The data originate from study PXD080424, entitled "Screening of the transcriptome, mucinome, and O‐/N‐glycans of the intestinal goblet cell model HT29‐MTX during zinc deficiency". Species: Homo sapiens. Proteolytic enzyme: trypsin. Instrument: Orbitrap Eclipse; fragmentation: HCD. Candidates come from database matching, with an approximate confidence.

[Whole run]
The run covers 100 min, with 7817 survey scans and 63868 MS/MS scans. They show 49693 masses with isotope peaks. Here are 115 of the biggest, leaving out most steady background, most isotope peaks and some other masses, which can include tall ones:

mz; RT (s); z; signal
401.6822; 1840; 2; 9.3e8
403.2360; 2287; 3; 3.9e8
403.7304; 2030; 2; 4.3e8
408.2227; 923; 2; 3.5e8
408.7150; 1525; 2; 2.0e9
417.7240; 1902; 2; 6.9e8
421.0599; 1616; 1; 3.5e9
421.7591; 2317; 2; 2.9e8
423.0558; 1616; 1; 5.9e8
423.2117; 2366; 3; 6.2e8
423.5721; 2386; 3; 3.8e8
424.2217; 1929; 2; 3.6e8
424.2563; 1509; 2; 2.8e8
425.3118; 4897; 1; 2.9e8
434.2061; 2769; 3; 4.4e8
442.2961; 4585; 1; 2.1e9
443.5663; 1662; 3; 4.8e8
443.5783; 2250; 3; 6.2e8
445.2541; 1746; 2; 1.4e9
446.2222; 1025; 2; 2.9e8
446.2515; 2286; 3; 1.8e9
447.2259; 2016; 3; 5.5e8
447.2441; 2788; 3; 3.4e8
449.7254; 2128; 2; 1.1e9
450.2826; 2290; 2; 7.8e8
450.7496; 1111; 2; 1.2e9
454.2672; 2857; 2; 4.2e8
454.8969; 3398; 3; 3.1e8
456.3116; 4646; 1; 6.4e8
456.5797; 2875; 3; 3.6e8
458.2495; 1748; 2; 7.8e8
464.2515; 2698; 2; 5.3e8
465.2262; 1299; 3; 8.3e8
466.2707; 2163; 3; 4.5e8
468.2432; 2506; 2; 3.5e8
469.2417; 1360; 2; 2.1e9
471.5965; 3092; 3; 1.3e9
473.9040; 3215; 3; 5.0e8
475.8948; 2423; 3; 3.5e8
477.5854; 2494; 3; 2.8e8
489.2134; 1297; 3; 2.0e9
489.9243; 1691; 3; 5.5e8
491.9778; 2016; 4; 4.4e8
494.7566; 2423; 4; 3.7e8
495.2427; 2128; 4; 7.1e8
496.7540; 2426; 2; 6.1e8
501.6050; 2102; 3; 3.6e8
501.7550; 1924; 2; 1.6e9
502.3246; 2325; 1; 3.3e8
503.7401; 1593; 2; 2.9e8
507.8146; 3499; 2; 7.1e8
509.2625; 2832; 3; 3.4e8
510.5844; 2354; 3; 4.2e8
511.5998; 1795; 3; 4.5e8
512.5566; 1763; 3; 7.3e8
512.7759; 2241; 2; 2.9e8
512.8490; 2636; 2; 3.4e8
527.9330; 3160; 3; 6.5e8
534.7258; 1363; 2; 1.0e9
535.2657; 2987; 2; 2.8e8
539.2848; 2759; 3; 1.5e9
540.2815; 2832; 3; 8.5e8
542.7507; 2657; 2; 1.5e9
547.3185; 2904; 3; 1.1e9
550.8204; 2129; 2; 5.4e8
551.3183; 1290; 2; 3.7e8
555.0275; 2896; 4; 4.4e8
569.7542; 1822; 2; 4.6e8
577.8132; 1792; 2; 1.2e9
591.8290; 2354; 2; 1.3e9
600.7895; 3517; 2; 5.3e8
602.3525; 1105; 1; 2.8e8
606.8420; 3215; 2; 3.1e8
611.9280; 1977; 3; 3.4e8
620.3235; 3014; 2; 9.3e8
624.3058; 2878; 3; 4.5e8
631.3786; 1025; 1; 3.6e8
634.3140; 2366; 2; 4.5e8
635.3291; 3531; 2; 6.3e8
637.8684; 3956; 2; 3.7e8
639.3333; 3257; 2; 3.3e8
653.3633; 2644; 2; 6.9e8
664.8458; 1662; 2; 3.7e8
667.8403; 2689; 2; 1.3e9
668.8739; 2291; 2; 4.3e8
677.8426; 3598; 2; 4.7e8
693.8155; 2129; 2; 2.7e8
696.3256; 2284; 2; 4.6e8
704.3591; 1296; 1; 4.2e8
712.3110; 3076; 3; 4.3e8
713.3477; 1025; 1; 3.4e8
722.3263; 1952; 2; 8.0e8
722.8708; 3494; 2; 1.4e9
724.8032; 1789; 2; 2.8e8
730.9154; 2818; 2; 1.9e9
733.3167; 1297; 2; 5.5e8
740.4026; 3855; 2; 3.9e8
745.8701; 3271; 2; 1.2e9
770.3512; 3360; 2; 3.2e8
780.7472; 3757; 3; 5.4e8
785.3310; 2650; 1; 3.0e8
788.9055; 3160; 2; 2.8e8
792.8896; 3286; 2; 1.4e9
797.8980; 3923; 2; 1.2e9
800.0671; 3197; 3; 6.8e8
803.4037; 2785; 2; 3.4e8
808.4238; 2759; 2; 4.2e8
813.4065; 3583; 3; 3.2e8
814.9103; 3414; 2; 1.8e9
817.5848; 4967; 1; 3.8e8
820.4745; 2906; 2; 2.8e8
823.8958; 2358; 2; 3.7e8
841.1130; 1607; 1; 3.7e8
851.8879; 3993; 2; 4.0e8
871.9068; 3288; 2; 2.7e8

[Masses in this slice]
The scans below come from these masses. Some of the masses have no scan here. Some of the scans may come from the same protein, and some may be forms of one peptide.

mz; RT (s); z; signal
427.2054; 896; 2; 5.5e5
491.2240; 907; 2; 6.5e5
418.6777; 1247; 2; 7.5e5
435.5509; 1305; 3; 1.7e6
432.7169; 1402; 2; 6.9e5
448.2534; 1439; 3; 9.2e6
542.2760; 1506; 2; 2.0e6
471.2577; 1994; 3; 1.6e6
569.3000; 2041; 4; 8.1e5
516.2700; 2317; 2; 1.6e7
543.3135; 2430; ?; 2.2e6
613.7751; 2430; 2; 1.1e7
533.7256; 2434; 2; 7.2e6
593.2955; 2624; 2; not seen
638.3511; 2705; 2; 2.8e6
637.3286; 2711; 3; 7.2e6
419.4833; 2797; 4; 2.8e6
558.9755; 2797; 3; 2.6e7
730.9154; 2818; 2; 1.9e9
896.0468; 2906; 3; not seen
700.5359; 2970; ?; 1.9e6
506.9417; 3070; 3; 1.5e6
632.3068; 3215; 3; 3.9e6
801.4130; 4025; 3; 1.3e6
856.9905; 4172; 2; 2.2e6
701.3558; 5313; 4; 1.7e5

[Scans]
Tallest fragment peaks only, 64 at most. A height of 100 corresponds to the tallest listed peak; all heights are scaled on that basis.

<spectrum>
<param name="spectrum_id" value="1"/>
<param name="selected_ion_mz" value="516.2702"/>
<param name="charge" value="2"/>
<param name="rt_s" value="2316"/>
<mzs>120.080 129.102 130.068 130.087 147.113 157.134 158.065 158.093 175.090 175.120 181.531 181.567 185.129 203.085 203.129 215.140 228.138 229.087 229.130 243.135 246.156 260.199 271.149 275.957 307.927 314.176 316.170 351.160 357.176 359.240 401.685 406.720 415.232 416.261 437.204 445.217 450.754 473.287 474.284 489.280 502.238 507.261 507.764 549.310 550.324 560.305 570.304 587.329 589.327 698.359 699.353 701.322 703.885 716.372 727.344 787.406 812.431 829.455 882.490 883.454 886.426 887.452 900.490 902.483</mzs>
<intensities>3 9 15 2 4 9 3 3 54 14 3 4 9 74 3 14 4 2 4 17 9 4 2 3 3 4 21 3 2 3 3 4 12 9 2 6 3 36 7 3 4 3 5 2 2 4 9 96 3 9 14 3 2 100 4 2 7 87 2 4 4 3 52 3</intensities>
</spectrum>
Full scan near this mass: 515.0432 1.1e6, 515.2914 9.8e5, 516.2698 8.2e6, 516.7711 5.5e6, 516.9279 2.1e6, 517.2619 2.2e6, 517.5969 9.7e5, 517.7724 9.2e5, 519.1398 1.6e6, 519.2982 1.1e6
Assignments:
ion	m/z
y7	716.372
y6	587.329
y8	829.455
b2	203.085
a2	175.090
y9	900.490
y5	473.287
b3	316.170
int(LE)	243.135
y7-NH3	699.353
y1	175.120
int(LE-CO)	215.140
y8 2+	415.232
y4	416.261
y7-H2O	698.359
int(AL)	185.129
y6-NH3	570.304
int(AL-CO)	157.134
y2	246.156
y8-NH3	812.431
b4	445.217
parent-NH3 2+	507.764
y9-NH3	883.454
y2-NH3	229.130
y8-NH3 2+	406.720
parent-H2O 2+	507.261
y1-NH3	158.093
y9 2+	450.754
y3	359.240
y9-H2O	882.490
int(LEN)	357.176
Best hit: MALENGGLAR
Confidence in the match: near certain
Source protein: Inter-alpha-trypsin inhibitor heavy chain H4 (ITIH4, Q3T052, Bos taurus), a common contaminant

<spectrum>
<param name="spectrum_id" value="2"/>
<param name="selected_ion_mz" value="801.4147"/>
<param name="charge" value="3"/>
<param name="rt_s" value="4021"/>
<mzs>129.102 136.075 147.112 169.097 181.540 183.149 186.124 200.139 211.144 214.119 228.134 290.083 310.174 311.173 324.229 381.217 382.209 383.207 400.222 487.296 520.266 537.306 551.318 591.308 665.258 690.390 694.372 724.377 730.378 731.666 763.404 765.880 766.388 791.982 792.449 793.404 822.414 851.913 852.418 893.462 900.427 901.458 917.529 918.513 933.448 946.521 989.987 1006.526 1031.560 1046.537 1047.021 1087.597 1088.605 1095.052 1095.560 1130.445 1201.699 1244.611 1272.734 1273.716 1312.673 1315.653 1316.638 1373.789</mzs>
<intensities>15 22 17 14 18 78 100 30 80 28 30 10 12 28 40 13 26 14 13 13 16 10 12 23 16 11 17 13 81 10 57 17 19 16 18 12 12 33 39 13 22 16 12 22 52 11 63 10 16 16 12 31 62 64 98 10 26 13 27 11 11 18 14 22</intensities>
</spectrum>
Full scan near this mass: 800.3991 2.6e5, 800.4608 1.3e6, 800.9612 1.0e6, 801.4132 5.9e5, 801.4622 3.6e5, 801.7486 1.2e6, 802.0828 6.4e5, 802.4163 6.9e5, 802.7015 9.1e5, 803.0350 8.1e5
Assignments:
ion	m/z
a2	186.124
y20 2+ isotope	1095.560
y20 3+	730.378
y20 2+	1095.052
y18 2+	989.987
y7	763.404
y17 2+	933.448
int(PIL)	324.229
y16 2+ isotope	852.418
y16 2+	851.913
b10	1087.597
b2	214.119
b3	311.173
y7 2+	382.209
Y immonium	136.075
y14 2+ isotope	766.388
y12	1315.653
y14 2+	765.880
y1	147.112
y19 2+	1046.537
y1-H2O	129.102
int(PILY)	487.296
y3	381.217
y11	1244.611
y5	551.318
b20 2+	1047.021
y2	310.174
Best hit: NVPILYTASQACLQHPDVAAYK
Confidence in the match: near certain
Source protein: Catenin alpha-1 (CTNNA1, P35221)

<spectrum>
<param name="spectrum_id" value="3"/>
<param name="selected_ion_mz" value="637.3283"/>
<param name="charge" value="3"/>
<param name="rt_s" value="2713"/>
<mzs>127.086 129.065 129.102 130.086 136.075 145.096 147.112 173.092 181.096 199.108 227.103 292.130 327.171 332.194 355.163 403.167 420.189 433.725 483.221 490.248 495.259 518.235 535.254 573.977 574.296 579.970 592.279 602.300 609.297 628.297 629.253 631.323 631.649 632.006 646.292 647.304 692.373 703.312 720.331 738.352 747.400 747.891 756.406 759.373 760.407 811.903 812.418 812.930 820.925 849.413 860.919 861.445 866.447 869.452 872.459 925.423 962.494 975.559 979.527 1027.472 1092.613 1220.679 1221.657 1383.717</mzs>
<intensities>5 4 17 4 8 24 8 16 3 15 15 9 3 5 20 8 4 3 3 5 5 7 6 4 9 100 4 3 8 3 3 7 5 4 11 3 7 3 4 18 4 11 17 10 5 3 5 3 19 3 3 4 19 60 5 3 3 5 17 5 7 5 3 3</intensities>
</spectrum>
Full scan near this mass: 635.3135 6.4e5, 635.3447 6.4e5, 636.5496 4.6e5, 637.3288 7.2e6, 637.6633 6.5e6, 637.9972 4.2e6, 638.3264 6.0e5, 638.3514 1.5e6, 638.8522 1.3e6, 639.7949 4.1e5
Assignments:
ion	m/z
y14 3+	579.970
y14 2+	869.452
a2	145.096
int(PEQ)	355.163
y13 2+	820.925
y7	866.447
y6	738.352
y1-H2O	129.102
y8	979.527
y12 2+	756.406
b2	173.092
int(PE)	227.103
int(TP)	199.108
int(PEQYQ)	646.292
y12-NH3 2+	747.891
int(PEQYQI)	759.373
int(QY)	292.130
Y immonium	136.075
y1	147.112
y5	609.297
y11 2+	692.373
y9	1092.613
parent-H2O 3+	631.323
int(KENY)	535.254
y4	495.259
y3	332.194
y10	1220.679
y13-NH3 2+	812.418
parent-NH3 3+	631.649
int(QYQ)	420.189
y12-H2O 2+	747.400
y5-NH3	592.279
y6-H2O	720.331
y1-NH3	130.086
y7-NH3	849.413
y13-H2O 2+	811.903
y11	1383.717
y14-NH3 2+	860.919
y8-NH3	962.494
y7 2+	433.725
Best hit: ATPEQYQILKENYGQK
Confidence in the match: near certain
Source protein: Farnesyl pyrophosphate synthase (FDPS, P14324)

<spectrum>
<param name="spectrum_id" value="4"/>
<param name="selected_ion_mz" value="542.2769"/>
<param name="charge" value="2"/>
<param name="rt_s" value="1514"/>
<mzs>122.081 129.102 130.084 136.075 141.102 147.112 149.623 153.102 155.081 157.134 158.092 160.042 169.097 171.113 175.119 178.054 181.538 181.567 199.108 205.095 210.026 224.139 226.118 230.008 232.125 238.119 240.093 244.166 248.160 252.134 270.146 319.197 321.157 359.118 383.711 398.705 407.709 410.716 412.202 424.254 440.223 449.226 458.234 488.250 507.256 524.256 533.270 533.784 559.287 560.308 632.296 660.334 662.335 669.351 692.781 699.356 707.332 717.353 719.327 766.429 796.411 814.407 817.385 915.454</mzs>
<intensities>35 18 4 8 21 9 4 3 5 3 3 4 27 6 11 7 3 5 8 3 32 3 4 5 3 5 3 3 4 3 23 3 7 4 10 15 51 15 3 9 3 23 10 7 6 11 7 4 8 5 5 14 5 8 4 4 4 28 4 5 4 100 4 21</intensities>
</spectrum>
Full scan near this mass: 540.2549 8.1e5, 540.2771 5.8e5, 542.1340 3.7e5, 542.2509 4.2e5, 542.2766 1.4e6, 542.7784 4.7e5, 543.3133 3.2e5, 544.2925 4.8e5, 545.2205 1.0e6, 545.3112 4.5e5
Assignments:
ion	m/z
y8	814.407
y8 2+	407.709
y7	717.353
b2	169.097
b3	270.146
y9-H2O 2+	449.226
y9	915.454
a2	141.102
y8-H2O 2+	398.705
y6	660.334
y9 2+	458.234
y5	559.287
int(PT)	199.108
parent-H2O 2+	533.270
y4	488.250
int(PT-CO)	171.113
b6-H2O	507.256
int(PG)	155.081
b3-H2O	252.134
Best hit: APTPGTASREP
Confidence in the match: near certain
Source protein: von Willebrand factor A domain-containing protein 1 (VWA1, Q6PCB0)

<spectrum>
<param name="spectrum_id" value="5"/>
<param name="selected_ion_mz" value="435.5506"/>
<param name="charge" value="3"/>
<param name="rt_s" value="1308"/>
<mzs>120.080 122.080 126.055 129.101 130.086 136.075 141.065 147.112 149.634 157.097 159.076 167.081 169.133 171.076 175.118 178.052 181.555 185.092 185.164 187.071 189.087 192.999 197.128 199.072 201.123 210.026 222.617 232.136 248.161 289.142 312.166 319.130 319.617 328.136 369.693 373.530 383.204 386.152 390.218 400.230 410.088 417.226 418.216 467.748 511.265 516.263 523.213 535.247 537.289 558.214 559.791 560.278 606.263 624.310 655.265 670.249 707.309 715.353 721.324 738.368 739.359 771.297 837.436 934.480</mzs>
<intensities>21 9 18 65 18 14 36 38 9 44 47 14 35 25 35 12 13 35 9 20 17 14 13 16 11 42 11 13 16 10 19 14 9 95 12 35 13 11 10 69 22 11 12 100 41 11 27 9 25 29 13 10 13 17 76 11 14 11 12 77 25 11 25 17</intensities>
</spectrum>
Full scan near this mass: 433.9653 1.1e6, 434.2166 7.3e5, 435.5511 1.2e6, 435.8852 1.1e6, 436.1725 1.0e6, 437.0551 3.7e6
Assignments:
ion	m/z
y8 2+	467.748
y6	738.368
y3	400.230
a2	159.076
y9 2+	511.265
y1	175.118
y10 3+	373.530
y7	837.436
y4	537.289
b2	187.071
y5	624.310
y8	934.480
y10 2+	559.791
y3-NH3	383.204
y6-NH3	721.324
Best hit: GEPSPVNSHPQR
Confidence in the match: near certain
Source protein: Glutamine--fructose-6-phosphate aminotransferase [isomerizing] 1 (GFPT1, Q06210)

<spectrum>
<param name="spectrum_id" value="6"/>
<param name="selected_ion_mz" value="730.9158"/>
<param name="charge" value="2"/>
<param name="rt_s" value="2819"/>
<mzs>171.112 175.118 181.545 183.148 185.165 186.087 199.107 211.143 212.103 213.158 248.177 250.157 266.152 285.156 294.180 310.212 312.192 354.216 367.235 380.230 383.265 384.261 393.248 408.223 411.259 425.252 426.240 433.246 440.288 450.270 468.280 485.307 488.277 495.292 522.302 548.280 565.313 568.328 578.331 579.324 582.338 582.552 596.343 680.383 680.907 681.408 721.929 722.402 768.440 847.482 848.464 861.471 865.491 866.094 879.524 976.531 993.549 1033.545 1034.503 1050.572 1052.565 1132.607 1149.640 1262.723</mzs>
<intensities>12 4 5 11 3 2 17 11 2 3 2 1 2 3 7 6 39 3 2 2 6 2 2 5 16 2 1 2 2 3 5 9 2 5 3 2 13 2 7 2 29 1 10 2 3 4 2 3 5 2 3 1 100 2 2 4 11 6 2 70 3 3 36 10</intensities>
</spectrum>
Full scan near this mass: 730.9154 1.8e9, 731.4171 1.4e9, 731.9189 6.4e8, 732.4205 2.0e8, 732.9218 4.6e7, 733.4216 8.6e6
Assignments: none made
Best hit: unknown

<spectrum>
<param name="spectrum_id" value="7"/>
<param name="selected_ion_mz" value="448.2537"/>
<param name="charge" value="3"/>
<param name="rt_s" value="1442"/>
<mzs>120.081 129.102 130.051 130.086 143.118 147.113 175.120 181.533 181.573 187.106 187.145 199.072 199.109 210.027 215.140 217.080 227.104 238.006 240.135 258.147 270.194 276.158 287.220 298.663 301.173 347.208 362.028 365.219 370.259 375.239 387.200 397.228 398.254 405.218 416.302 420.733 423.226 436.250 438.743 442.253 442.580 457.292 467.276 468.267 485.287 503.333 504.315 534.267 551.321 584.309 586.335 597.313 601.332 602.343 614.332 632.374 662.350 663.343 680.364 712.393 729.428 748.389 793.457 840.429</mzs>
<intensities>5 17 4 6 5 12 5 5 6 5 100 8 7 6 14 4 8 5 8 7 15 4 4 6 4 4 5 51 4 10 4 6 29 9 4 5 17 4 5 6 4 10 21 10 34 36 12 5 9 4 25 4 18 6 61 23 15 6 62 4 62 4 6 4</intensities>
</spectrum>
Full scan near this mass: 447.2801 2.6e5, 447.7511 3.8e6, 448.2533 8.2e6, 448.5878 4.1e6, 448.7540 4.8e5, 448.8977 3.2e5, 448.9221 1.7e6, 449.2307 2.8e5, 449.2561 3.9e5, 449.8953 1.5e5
Assignments: none made
Best hit: none found

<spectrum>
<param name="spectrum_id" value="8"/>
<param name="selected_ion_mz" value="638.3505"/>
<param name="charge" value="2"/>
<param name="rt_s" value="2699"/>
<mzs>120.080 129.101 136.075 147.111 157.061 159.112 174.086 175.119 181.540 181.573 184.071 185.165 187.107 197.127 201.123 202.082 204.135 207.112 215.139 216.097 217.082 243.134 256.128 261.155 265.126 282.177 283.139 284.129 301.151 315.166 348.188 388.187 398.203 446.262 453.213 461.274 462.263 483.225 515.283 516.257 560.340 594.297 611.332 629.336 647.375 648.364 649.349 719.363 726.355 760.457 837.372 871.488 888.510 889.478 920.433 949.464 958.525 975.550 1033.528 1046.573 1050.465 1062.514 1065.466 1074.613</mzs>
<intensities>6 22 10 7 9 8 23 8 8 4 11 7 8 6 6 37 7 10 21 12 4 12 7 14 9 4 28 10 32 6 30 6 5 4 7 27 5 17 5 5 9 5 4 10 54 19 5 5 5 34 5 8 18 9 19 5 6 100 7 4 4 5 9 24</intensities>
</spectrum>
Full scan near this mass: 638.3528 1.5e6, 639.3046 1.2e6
Assignments:
ion	m/z
y10	975.550
y7	647.375
b2	202.082
y8	760.457
b3	301.151
y4	348.188
b3-H2O	283.139
y5	461.274
y11	1074.613
a2	174.086
y1-H2O	129.101
y9	888.510
y3	261.155
int(SQ)	216.097
b2-H2O	184.071
b3-NH3	284.129
b6	629.336
y6	560.340
y9-NH3	871.488
y2-NH3	187.107
y1	147.111
y2	204.135
y10-NH3	958.525
int(VSQ)	315.166
b4	388.187
int(IS)	201.123
Best hit: NSVSQISVLSGGK
Confidence in the match: near certain
Source protein: Actin-related protein 2/3 complex subunit 1B (ARPC1B, O15143)

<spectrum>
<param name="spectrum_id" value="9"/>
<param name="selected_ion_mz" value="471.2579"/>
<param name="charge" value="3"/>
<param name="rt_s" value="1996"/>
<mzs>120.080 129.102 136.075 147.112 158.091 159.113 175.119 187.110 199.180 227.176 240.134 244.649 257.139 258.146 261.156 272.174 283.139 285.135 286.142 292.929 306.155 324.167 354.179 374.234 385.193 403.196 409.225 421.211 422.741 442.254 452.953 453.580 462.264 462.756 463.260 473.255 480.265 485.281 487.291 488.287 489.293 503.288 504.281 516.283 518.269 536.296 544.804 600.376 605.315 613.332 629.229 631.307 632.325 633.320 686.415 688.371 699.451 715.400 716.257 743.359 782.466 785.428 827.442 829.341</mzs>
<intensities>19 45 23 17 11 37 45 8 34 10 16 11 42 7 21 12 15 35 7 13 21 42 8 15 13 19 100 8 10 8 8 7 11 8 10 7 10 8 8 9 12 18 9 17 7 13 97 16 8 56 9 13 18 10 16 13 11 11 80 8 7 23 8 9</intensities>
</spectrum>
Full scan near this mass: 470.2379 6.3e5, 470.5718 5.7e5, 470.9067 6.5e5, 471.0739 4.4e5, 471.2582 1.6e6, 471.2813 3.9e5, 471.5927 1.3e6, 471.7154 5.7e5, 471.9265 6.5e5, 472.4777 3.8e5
Assignments:
ion	m/z
y11 3+	409.225
y10 2+	544.804
y11 2+	613.332
y1	175.119
b3	324.167
a2	159.113
b3-H2O	306.155
F immonium	120.080
int(VGT-H2O)	240.134
int(PGQ)	283.139
y10-NH3 2+	536.296
y4	489.293
y1-NH3	158.091
y9-H2O 2+	462.264
y8 2+	422.741
b2	187.110
y8-NH3	827.442
y9-NH3 2+	462.756
int(PGQA)	354.179
int(VGT)	258.146
Best hit: SVHFPGQAVGTRR
Confidence in the match: very likely
Source protein: Glutamine--fructose-6-phosphate aminotransferase [isomerizing] 1 (GFPT1, Q06210)

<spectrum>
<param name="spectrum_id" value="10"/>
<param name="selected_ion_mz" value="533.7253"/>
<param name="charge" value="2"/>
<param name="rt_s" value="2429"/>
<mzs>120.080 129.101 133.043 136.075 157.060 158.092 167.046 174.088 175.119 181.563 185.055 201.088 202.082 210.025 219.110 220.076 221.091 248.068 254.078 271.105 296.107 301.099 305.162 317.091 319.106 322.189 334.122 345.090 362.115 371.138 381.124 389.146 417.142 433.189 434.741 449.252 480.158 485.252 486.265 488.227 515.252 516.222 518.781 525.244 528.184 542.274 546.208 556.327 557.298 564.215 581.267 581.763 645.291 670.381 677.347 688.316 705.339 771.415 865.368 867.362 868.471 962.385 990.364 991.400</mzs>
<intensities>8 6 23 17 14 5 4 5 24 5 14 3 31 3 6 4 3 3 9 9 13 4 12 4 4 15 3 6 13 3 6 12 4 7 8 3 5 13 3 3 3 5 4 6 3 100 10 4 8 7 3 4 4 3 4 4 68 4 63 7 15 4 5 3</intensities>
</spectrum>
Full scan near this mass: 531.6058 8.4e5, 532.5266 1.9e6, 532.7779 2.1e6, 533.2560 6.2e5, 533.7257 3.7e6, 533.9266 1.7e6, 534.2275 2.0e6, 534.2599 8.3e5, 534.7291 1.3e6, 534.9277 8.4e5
Assignments:
ion	m/z
y4	542.274
y5	705.339
y6	865.368
b2	202.082
y1	175.119
C(cam) immonium	133.043
Y immonium	136.075
y2	322.189
b2-NH3	185.055
y3	485.252
b3	362.115
y2-NH3	305.162
F immonium	120.080
y6 2+	433.189
b3-NH3	345.090
y4-NH3	525.244
int(C(cam)YG)	381.124
y1-NH3	158.092
a2	174.088
y7-NH3	962.385
y5-NH3	688.316
a3	334.122
int(YG)	221.091
Best hit: SNC(cam)YGYFR
Confidence in the match: near certain
Source protein: Regenerating islet-derived protein 4 (REG4, Q9BYZ8)

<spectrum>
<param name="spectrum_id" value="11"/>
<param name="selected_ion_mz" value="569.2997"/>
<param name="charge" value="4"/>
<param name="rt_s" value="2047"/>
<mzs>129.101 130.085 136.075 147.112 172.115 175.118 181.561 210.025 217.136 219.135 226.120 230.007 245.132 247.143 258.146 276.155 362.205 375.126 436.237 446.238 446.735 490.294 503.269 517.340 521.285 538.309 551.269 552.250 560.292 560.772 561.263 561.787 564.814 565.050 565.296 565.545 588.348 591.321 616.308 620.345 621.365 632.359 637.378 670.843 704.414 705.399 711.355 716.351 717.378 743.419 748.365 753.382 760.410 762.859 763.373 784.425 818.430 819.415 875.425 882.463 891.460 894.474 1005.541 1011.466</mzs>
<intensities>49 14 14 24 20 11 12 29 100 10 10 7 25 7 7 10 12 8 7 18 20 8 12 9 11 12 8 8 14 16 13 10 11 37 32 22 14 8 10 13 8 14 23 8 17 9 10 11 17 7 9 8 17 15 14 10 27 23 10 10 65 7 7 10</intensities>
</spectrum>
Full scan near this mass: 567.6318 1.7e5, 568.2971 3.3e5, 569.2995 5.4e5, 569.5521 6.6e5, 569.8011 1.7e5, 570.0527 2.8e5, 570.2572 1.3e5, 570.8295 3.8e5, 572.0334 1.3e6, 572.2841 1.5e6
Assignments:
ion	m/z
y1-H2O	129.101
parent-NH3 4+	565.050
parent-NH3 4+ isotope	565.296
y1	147.112
b6	637.378
y14 2+	819.415
parent-NH3 4+ 2nd isotope	565.545
y13 2+	762.859
y1-NH3	130.085
b6-NH3	620.345
b5	538.309
y3	362.205
b5-NH3	521.285
y12 2+	711.355
b12 2+	670.843
y4	490.294
y11 3+	436.237
Best hit: QGRPVVICDKEDTETIKNTK
Confidence in the match: very likely
Source protein: Glutamine--fructose-6-phosphate aminotransferase [isomerizing] 1 (GFPT1, Q06210)

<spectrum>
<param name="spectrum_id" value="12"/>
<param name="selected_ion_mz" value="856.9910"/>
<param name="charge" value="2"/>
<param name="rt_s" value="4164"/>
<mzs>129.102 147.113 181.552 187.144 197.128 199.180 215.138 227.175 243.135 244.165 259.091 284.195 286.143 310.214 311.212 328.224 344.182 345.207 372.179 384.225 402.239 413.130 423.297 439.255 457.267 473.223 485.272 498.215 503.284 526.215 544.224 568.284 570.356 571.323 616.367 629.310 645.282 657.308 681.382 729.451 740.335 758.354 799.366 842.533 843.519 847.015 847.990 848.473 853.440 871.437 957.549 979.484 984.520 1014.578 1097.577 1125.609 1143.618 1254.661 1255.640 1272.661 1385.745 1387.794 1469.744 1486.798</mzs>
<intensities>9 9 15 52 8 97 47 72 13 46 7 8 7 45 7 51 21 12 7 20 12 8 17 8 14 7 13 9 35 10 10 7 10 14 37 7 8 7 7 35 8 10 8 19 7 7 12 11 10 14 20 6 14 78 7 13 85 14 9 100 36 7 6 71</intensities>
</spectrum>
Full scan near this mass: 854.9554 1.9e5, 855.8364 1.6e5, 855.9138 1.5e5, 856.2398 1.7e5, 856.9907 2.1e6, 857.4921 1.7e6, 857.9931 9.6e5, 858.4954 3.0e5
Assignments:
ion	m/z
y12	1272.661
a2	199.180
y11	1143.618
y10	1014.578
b2	227.175
y14	1486.798
int(IT-CO)	187.144
b3	328.224
int(IT)	215.138
y2	244.165
b3-H2O	310.214
y6	616.367
y13	1385.745
y7	729.451
y5	503.284
int(TLE)	344.182
y9	957.549
y4-H2O	384.225
y8	842.533
b4-H2O	423.297
b9	984.520
y12-H2O	1254.661
int(ITLE)	457.267
b8	871.437
y5-H2O	485.272
int(LE)	243.135
y11-H2O	1125.609
y4	402.239
parent-H2O 2+	847.990
y3	345.207
parent-NH3 2+	848.473
b5	570.356
b8-H2O	853.440
y12-NH3	1255.640
y1	147.113
y1-H2O	129.102
int(IT-H2O)	197.128
b6-H2O	681.382
int(EE)	259.091
int(LEE)	372.179
int(TLEE)	473.223
y14-NH3	1469.744
Best hit: IITLEEGDIILTGTPK
Confidence in the match: near certain
Source protein: Oxaloacetate tautomerase FAHD1, mitochondrial (FAHD1, Q6P587)

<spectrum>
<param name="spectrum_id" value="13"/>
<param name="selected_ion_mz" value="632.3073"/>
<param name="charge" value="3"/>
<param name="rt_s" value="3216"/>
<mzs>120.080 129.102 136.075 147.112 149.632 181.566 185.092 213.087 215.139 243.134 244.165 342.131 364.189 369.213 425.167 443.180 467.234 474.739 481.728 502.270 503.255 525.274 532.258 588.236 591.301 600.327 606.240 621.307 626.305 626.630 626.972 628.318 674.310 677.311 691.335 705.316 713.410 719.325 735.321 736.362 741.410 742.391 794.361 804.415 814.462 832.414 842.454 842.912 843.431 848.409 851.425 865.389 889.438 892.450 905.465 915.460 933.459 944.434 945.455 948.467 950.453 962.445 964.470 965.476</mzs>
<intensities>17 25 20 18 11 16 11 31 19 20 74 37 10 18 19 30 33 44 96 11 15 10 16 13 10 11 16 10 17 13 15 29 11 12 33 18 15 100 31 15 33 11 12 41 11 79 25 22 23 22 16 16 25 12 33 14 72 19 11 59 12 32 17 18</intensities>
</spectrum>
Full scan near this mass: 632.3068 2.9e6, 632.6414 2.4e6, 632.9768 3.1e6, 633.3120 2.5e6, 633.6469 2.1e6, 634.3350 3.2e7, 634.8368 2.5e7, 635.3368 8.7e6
Assignments: none made
Best hit: unknown

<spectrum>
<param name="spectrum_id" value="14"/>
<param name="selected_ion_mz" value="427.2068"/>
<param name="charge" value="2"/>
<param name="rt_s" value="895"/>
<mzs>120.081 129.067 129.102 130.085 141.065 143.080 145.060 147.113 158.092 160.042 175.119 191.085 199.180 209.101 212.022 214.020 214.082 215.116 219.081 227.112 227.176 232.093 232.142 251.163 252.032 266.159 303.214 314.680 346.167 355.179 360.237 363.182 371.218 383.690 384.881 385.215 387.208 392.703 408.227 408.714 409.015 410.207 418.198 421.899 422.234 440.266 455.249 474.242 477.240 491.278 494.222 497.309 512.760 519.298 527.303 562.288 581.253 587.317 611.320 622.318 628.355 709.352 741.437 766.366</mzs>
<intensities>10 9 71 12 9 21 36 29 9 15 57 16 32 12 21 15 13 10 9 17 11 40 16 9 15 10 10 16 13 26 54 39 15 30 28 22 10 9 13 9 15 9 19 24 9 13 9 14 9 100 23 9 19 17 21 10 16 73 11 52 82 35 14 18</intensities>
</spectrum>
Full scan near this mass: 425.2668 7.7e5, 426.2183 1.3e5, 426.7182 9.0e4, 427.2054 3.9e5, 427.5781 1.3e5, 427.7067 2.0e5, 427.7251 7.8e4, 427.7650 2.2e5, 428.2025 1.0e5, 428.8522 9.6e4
Assignments:
ion	m/z
y4	491.278
y1-H2O	129.102
y3	360.237
y5	622.318
b3	232.093
b2	145.060
y6	709.352
y7 2+	383.690
y1	147.113
y6 2+	355.179
parent-H2O 2+	418.198
y7	766.366
b3-H2O	214.082
y1-NH3	130.085
y2	303.214
Best hit: SGSMMGRK
Confidence in the match: near certain
Source protein: Inter-alpha-trypsin inhibitor heavy chain H4 (ITIH4, Q3T052, Bos taurus), a common contaminant

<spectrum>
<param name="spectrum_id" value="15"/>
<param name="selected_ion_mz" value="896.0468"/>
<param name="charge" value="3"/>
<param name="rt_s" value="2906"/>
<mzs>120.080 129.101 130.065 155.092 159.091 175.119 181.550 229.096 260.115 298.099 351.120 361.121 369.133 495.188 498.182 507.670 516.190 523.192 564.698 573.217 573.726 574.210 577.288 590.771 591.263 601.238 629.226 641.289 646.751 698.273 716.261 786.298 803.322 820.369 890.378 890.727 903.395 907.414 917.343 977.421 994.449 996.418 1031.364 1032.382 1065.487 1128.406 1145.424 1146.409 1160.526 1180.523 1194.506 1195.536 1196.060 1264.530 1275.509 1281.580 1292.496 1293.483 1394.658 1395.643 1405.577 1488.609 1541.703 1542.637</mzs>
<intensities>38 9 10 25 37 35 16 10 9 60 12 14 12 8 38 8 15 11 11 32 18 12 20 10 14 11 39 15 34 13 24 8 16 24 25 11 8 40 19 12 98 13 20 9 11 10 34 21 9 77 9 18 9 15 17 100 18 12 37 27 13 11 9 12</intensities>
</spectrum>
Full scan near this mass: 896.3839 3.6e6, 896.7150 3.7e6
Assignments:
ion	m/z
y10	1281.580
y8	994.449
y9	1180.523
b2	298.099
y7	907.414
b5	629.226
b4	498.182
F immonium	120.080
y11	1394.658
W immonium	159.091
y1	175.119
b11 2+	646.751
b10	1145.424
b10 2+	573.217
b15 2+	890.378
y6	820.369
b6	716.261
y4	577.288
b9	1031.364
b8	917.343
b11	1292.496
y10-NH3	1264.530
b9 2+	516.190
y10 2+	641.289
int(C(cam)AE)	361.121
b12	1405.577
y8-NH3	977.421
b3	369.133
b3-H2O	351.120
b10-NH3 2+	564.698
b13-H2O	1488.609
int(NN)	229.096
b10-NH3	1128.406
y9 2+	590.771
y12	1541.703
b9-NH3 2+	507.670
Best hit: HC(cam)AEMSSNNNFLTWSSNEC(cam)NKR
Confidence in the match: near certain
Source protein: Regenerating islet-derived protein 4 (REG4, Q9BYZ8)

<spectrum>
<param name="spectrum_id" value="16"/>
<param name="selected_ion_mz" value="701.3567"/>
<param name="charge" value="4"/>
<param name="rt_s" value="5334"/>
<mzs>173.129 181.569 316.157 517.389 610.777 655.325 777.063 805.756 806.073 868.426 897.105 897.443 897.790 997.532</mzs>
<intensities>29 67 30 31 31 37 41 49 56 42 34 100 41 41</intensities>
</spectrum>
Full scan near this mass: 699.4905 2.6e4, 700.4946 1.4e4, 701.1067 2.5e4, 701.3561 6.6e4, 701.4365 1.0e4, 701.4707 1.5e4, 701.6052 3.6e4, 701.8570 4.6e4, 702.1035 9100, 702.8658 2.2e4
Assignments: none made
Best hit: no reliable match

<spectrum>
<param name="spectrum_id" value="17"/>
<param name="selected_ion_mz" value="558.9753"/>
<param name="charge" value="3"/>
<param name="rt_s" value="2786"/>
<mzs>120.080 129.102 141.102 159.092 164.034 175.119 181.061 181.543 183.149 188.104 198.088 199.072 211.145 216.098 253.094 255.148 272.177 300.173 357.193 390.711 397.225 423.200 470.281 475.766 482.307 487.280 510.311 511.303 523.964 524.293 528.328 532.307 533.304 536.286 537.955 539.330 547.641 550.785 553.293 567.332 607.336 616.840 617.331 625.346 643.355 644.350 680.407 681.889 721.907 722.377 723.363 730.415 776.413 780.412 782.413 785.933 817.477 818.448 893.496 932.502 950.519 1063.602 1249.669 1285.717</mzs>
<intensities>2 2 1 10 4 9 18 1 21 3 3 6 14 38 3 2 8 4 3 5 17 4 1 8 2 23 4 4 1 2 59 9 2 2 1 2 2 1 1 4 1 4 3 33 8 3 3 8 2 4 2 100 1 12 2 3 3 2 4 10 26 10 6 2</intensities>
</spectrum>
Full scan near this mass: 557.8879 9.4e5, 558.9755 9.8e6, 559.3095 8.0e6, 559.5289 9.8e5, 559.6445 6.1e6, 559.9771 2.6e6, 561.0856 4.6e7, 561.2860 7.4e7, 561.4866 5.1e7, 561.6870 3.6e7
Assignments:
ion	m/z
y12 2+	730.415
y4	528.328
b2	216.098
y10 2+	625.346
y8	950.519
y12 3+	487.280
int(PI-CO)	183.149
int(PIW)	397.225
int(PI)	211.145
y6	780.412
y9	1063.602
y8-H2O	932.502
W immonium	159.092
y1	175.119
y9 2+	532.307
y8 2+	475.766
y5	643.355
y11 2+	681.889
int(IW-CO)	272.177
b2-NH3	199.072
y10	1249.669
y6 2+	390.711
int(IW)	300.173
y7	893.496
y4-NH3	511.303
int(PIWI)	510.311
int(PIWIG)	567.332
y10-NH3 2+	616.840
int(GLHD)	423.200
b2-H2O	198.088
int(HD)	253.094
int(WIG)	357.193
a2	188.104
y13-NH3 2+	785.933
y12-NH3 2+	721.907
b7	782.413
int(IWIG)	470.281
parent-NH3 3+	553.293
Best hit: SQPIWIGLHDPQKR
Confidence in the match: near certain
Source protein: Regenerating islet-derived protein 4 (REG4, Q9BYZ8)

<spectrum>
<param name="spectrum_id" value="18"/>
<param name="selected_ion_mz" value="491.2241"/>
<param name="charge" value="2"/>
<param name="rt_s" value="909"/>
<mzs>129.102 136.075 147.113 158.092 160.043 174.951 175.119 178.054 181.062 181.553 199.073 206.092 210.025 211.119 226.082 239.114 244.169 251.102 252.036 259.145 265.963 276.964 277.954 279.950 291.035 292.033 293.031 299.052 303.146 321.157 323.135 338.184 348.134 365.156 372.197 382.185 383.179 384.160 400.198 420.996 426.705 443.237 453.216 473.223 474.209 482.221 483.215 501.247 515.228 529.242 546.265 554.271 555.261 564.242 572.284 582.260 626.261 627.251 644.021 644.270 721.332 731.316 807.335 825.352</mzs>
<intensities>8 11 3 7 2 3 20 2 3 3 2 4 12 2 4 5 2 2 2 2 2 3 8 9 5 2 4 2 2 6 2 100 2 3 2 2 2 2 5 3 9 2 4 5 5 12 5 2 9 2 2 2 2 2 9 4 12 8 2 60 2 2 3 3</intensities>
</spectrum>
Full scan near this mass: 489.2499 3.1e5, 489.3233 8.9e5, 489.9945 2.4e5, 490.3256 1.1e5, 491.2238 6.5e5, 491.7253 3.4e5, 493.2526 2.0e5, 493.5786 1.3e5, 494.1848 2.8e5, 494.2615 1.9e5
Assignments:
ion	m/z
y2	338.184
b5	644.270
y1	175.119
parent-H2O 2+	482.221
b5-H2O	626.261
Y immonium	136.075
y6 2+	426.705
int(NRED)	515.228
b5-NH3	627.251
y1-NH3	158.092
y2-NH3	321.157
b3	400.198
y4	582.260
y3	453.216
b2-H2O	226.082
b6	807.335
y4-H2O	564.242
a4	501.247
b4	529.242
y5-NH3	721.332
a3	372.197
b3-H2O	382.185
Best hit: ENREDYR
Confidence in the match: near certain
Source protein: Stress-induced-phosphoprotein 1 (STIP1, P31948)

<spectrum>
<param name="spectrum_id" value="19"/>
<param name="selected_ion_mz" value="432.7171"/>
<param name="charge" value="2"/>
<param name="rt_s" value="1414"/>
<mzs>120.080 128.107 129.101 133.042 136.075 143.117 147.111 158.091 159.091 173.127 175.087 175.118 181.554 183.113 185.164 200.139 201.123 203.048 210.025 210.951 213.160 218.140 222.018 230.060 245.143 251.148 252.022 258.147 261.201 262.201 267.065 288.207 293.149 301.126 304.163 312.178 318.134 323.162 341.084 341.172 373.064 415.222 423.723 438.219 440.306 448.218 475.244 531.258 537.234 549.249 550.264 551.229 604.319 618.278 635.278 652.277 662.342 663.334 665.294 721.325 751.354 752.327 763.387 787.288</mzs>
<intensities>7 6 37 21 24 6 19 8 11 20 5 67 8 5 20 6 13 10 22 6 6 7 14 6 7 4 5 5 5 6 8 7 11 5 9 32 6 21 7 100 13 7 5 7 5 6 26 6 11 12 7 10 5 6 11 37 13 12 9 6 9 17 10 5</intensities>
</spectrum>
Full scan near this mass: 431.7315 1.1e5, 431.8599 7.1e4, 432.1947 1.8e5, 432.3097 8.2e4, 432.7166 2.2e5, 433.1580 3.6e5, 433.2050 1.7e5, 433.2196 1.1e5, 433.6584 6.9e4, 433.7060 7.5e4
Assignments:
ion	m/z
y1	175.118
y6	652.277
a2	185.164
y5	551.229
y7	751.354
y1-NH3	158.091
y6-NH3 2+	318.134
y4	448.218
b2	213.160
Best hit: IVTCGTDR
Confidence in the match: near certain
Source protein: Actin-related protein 2/3 complex subunit 1B (ARPC1B, O15143)

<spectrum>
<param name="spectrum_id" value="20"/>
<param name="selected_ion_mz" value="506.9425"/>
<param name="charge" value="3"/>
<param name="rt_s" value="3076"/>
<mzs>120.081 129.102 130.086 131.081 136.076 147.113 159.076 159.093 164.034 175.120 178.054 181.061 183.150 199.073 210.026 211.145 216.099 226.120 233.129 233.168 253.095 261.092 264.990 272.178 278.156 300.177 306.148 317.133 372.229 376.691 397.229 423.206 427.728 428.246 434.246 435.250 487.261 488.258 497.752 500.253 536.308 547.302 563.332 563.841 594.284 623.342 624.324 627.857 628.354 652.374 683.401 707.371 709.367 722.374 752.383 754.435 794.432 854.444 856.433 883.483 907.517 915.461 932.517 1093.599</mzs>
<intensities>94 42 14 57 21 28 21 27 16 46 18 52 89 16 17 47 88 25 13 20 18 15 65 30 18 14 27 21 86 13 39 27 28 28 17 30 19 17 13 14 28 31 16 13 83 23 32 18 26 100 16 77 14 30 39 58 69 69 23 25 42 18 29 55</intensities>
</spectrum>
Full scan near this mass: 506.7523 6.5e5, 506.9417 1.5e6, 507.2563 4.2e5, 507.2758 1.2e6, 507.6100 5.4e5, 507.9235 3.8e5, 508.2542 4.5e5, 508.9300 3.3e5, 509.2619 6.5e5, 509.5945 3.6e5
Relative to scan 17, this peptide measures about 156.10 Da lighter. The peaks in common include that scan's b2. Moved by the same mass: that scan's y4 to 372.229 (y3 here), y5 to 487.261 (y4 here), y6 to 624.324 (y5 here), y8 to 794.432 (y7 here), y9 to 907.517 (y8 here).
Assignments:
ion	m/z
y11 2+	652.374
b2	216.099
y3	372.229
y7	794.432
y9	1093.599
y8	907.517
int(PIW)	397.229
y5	624.324
y9 2+	547.302
y11 3+	435.250
y1	147.113
W immonium	159.093
int(GLHD)	423.206
y4	487.261
b2-NH3	199.073
y1-NH3	130.086
Best hit: SQPIWIGLHDPQK
Confidence in the match: very likely
Source protein: Regenerating islet-derived protein 4 (REG4, Q9BYZ8)

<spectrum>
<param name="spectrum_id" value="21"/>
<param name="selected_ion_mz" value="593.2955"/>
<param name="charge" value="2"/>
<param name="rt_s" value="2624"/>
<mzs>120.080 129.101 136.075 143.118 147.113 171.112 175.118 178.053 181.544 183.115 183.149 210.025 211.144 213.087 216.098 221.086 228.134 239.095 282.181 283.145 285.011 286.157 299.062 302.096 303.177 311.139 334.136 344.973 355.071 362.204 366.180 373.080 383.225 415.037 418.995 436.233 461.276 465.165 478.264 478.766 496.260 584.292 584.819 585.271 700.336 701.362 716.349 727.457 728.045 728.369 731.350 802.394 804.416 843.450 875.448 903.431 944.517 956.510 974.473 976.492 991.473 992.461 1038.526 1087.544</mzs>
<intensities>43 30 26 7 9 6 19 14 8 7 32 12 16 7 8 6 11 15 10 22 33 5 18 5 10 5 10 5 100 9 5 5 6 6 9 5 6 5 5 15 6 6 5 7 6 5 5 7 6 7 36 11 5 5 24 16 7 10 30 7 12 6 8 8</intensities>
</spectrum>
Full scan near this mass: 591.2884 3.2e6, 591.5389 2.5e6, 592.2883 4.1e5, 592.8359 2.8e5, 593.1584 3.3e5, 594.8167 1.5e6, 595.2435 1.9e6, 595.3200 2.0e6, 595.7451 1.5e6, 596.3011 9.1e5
Assignments:
ion	m/z
F immonium	120.080
y1-H2O	129.101
Y immonium	136.075
y8	875.448
a2	283.145
y1	147.113
y3	362.204
y9	1038.526
y4	461.276
parent-H2O 2+	584.292
b2	311.139
Best hit: FYDDAIVSQK
Confidence in the match: likely
Source protein: U5 small nuclear ribonucleoprotein 200 kDa helicase (SNRNP200, O75643), if the peptide is right

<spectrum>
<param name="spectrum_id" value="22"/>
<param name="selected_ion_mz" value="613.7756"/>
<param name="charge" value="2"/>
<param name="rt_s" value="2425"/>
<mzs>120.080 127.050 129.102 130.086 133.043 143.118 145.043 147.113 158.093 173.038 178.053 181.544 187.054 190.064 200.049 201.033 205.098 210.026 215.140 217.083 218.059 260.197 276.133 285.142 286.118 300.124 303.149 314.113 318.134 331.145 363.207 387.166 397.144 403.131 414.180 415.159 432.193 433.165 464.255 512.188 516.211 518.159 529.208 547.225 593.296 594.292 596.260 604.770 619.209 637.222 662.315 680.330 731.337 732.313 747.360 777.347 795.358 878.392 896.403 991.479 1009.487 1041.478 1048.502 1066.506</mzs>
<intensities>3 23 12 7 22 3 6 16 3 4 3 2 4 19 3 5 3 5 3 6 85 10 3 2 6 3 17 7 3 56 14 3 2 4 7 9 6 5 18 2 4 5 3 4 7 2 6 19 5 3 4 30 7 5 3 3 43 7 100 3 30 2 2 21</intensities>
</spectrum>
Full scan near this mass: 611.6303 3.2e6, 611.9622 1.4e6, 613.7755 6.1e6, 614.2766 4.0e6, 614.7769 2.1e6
Assignments:
ion	m/z
y8	896.403
b3	331.145
y7	795.358
y6	680.330
C(cam) immonium	133.043
parent-H2O 2+	604.770
a3	303.149
y1	147.113
y1-H2O	129.102
y1-NH3	130.086
b4-H2O	414.180
y8-H2O	878.392
int(TD)	217.083
b4	432.193
y6-H2O	662.315
b5	547.225
b5-H2O	529.208
y7-H2O	777.347
a2	143.118
Best hit: GIC(cam)TDIGSM(ox)EK
Confidence in the match: likely
Runners-up: GITC(cam)DIGSM(ox)EK (long shot)
Two adjacent residues could be the other way round.

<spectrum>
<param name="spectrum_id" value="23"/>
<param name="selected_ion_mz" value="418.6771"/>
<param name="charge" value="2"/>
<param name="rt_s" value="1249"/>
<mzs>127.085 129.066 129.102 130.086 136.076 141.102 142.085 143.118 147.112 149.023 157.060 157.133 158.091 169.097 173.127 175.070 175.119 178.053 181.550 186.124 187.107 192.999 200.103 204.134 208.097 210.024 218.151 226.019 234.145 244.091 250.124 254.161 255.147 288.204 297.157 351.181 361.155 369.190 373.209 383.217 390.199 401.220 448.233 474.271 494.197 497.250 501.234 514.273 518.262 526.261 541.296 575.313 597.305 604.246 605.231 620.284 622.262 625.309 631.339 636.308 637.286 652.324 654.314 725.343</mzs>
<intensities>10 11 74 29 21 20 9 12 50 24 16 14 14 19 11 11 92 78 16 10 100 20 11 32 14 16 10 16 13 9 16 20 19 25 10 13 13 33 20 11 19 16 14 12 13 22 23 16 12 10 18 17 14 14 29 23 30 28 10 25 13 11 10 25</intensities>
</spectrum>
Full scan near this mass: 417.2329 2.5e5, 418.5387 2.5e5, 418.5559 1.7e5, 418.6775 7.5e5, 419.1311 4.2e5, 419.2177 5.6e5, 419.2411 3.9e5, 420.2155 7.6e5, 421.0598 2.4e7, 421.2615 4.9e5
Assignments:
ion	m/z
a2	187.107
y1-H2O	129.102
y1	147.112
y5	622.262
y1-NH3	130.086
y5-NH3	605.231
y2	250.124
y5-H2O	604.246
y4	494.197
y3-H2O	361.155
Best hit: DVQDECK
Confidence in the match: very likely
Source protein: Oxaloacetate tautomerase FAHD1, mitochondrial (FAHD1, Q6P587)

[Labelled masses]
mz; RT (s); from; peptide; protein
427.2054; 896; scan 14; SGSMMGRK; ITIH4 of Bos taurus, a contaminant
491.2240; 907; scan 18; ENREDYR; STIP1
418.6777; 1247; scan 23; DVQDECK; FAHD1
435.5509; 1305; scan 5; GEPSPVNSHPQR; GFPT1
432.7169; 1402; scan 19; IVTCGTDR; ARPC1B
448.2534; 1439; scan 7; not assigned; -
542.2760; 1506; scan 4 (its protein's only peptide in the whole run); APTPGTASREP; VWA1 (rests on one peptide)
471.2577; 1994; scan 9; SVHFPGQAVGTRR; GFPT1
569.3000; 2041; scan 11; QGRPVVICDKEDTETIKNTK; GFPT1
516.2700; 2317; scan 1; MALENGGLAR; ITIH4 of Bos taurus, a contaminant
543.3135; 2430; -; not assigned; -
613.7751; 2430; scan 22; GIC(cam)TDIGSM(ox)EK (uncertain); -
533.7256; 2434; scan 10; SNC(cam)YGYFR; REG4
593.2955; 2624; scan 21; FYDDAIVSQK (uncertain); SNRNP200, if the peptide is right
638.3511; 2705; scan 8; NSVSQISVLSGGK; ARPC1B
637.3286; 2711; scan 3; ATPEQYQILKENYGQK; FDPS
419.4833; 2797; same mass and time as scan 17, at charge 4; SQPIWIGLHDPQKR; REG4
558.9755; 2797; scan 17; SQPIWIGLHDPQKR; REG4
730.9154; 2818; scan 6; not assigned; -
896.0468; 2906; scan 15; HC(cam)AEMSSNNNFLTWSSNEC(cam)NKR; REG4
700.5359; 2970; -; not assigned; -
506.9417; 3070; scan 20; SQPIWIGLHDPQK; REG4
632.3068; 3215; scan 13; not assigned; -
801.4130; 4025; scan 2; NVPILYTASQACLQHPDVAAYK; CTNNA1
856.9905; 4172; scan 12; IITLEEGDIILTGTPK; FAHD1
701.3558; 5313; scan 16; not assigned; -

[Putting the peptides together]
- Scans 1 and 14: 2 peptides of Inter-alpha-trypsin inhibitor heavy chain H4 (ITIH4, Q3T052, Bos taurus), a common contaminant. These scans cover residues 283-290 and 430-439 of its 916 residues.
- Scans 5, 9 and 11: 3 peptides of Glutamine--fructose-6-phosphate aminotransferase [isomerizing] 1 (GFPT1, Q06210). These scans cover residues 100-111, 191-203 and 631-650 of its 699 residues.
- Scans 8 and 19: 2 peptides of Actin-related protein 2/3 complex subunit 1B (ARPC1B, O15143). These scans cover residues 67-74 and 327-339 of its 372 residues.
- Scans 10, 15, 17 and 20: 4 peptides of Regenerating islet-derived protein 4 (REG4, Q9BYZ8). These scans cover residues 39-46, 89-102 and 128-149 of its 158 residues.
- Scans 12 and 23: 2 peptides of Oxaloacetate tautomerase FAHD1, mitochondrial (FAHD1, Q6P587). These scans cover residues 104-110 and 176-191 of its 221 residues.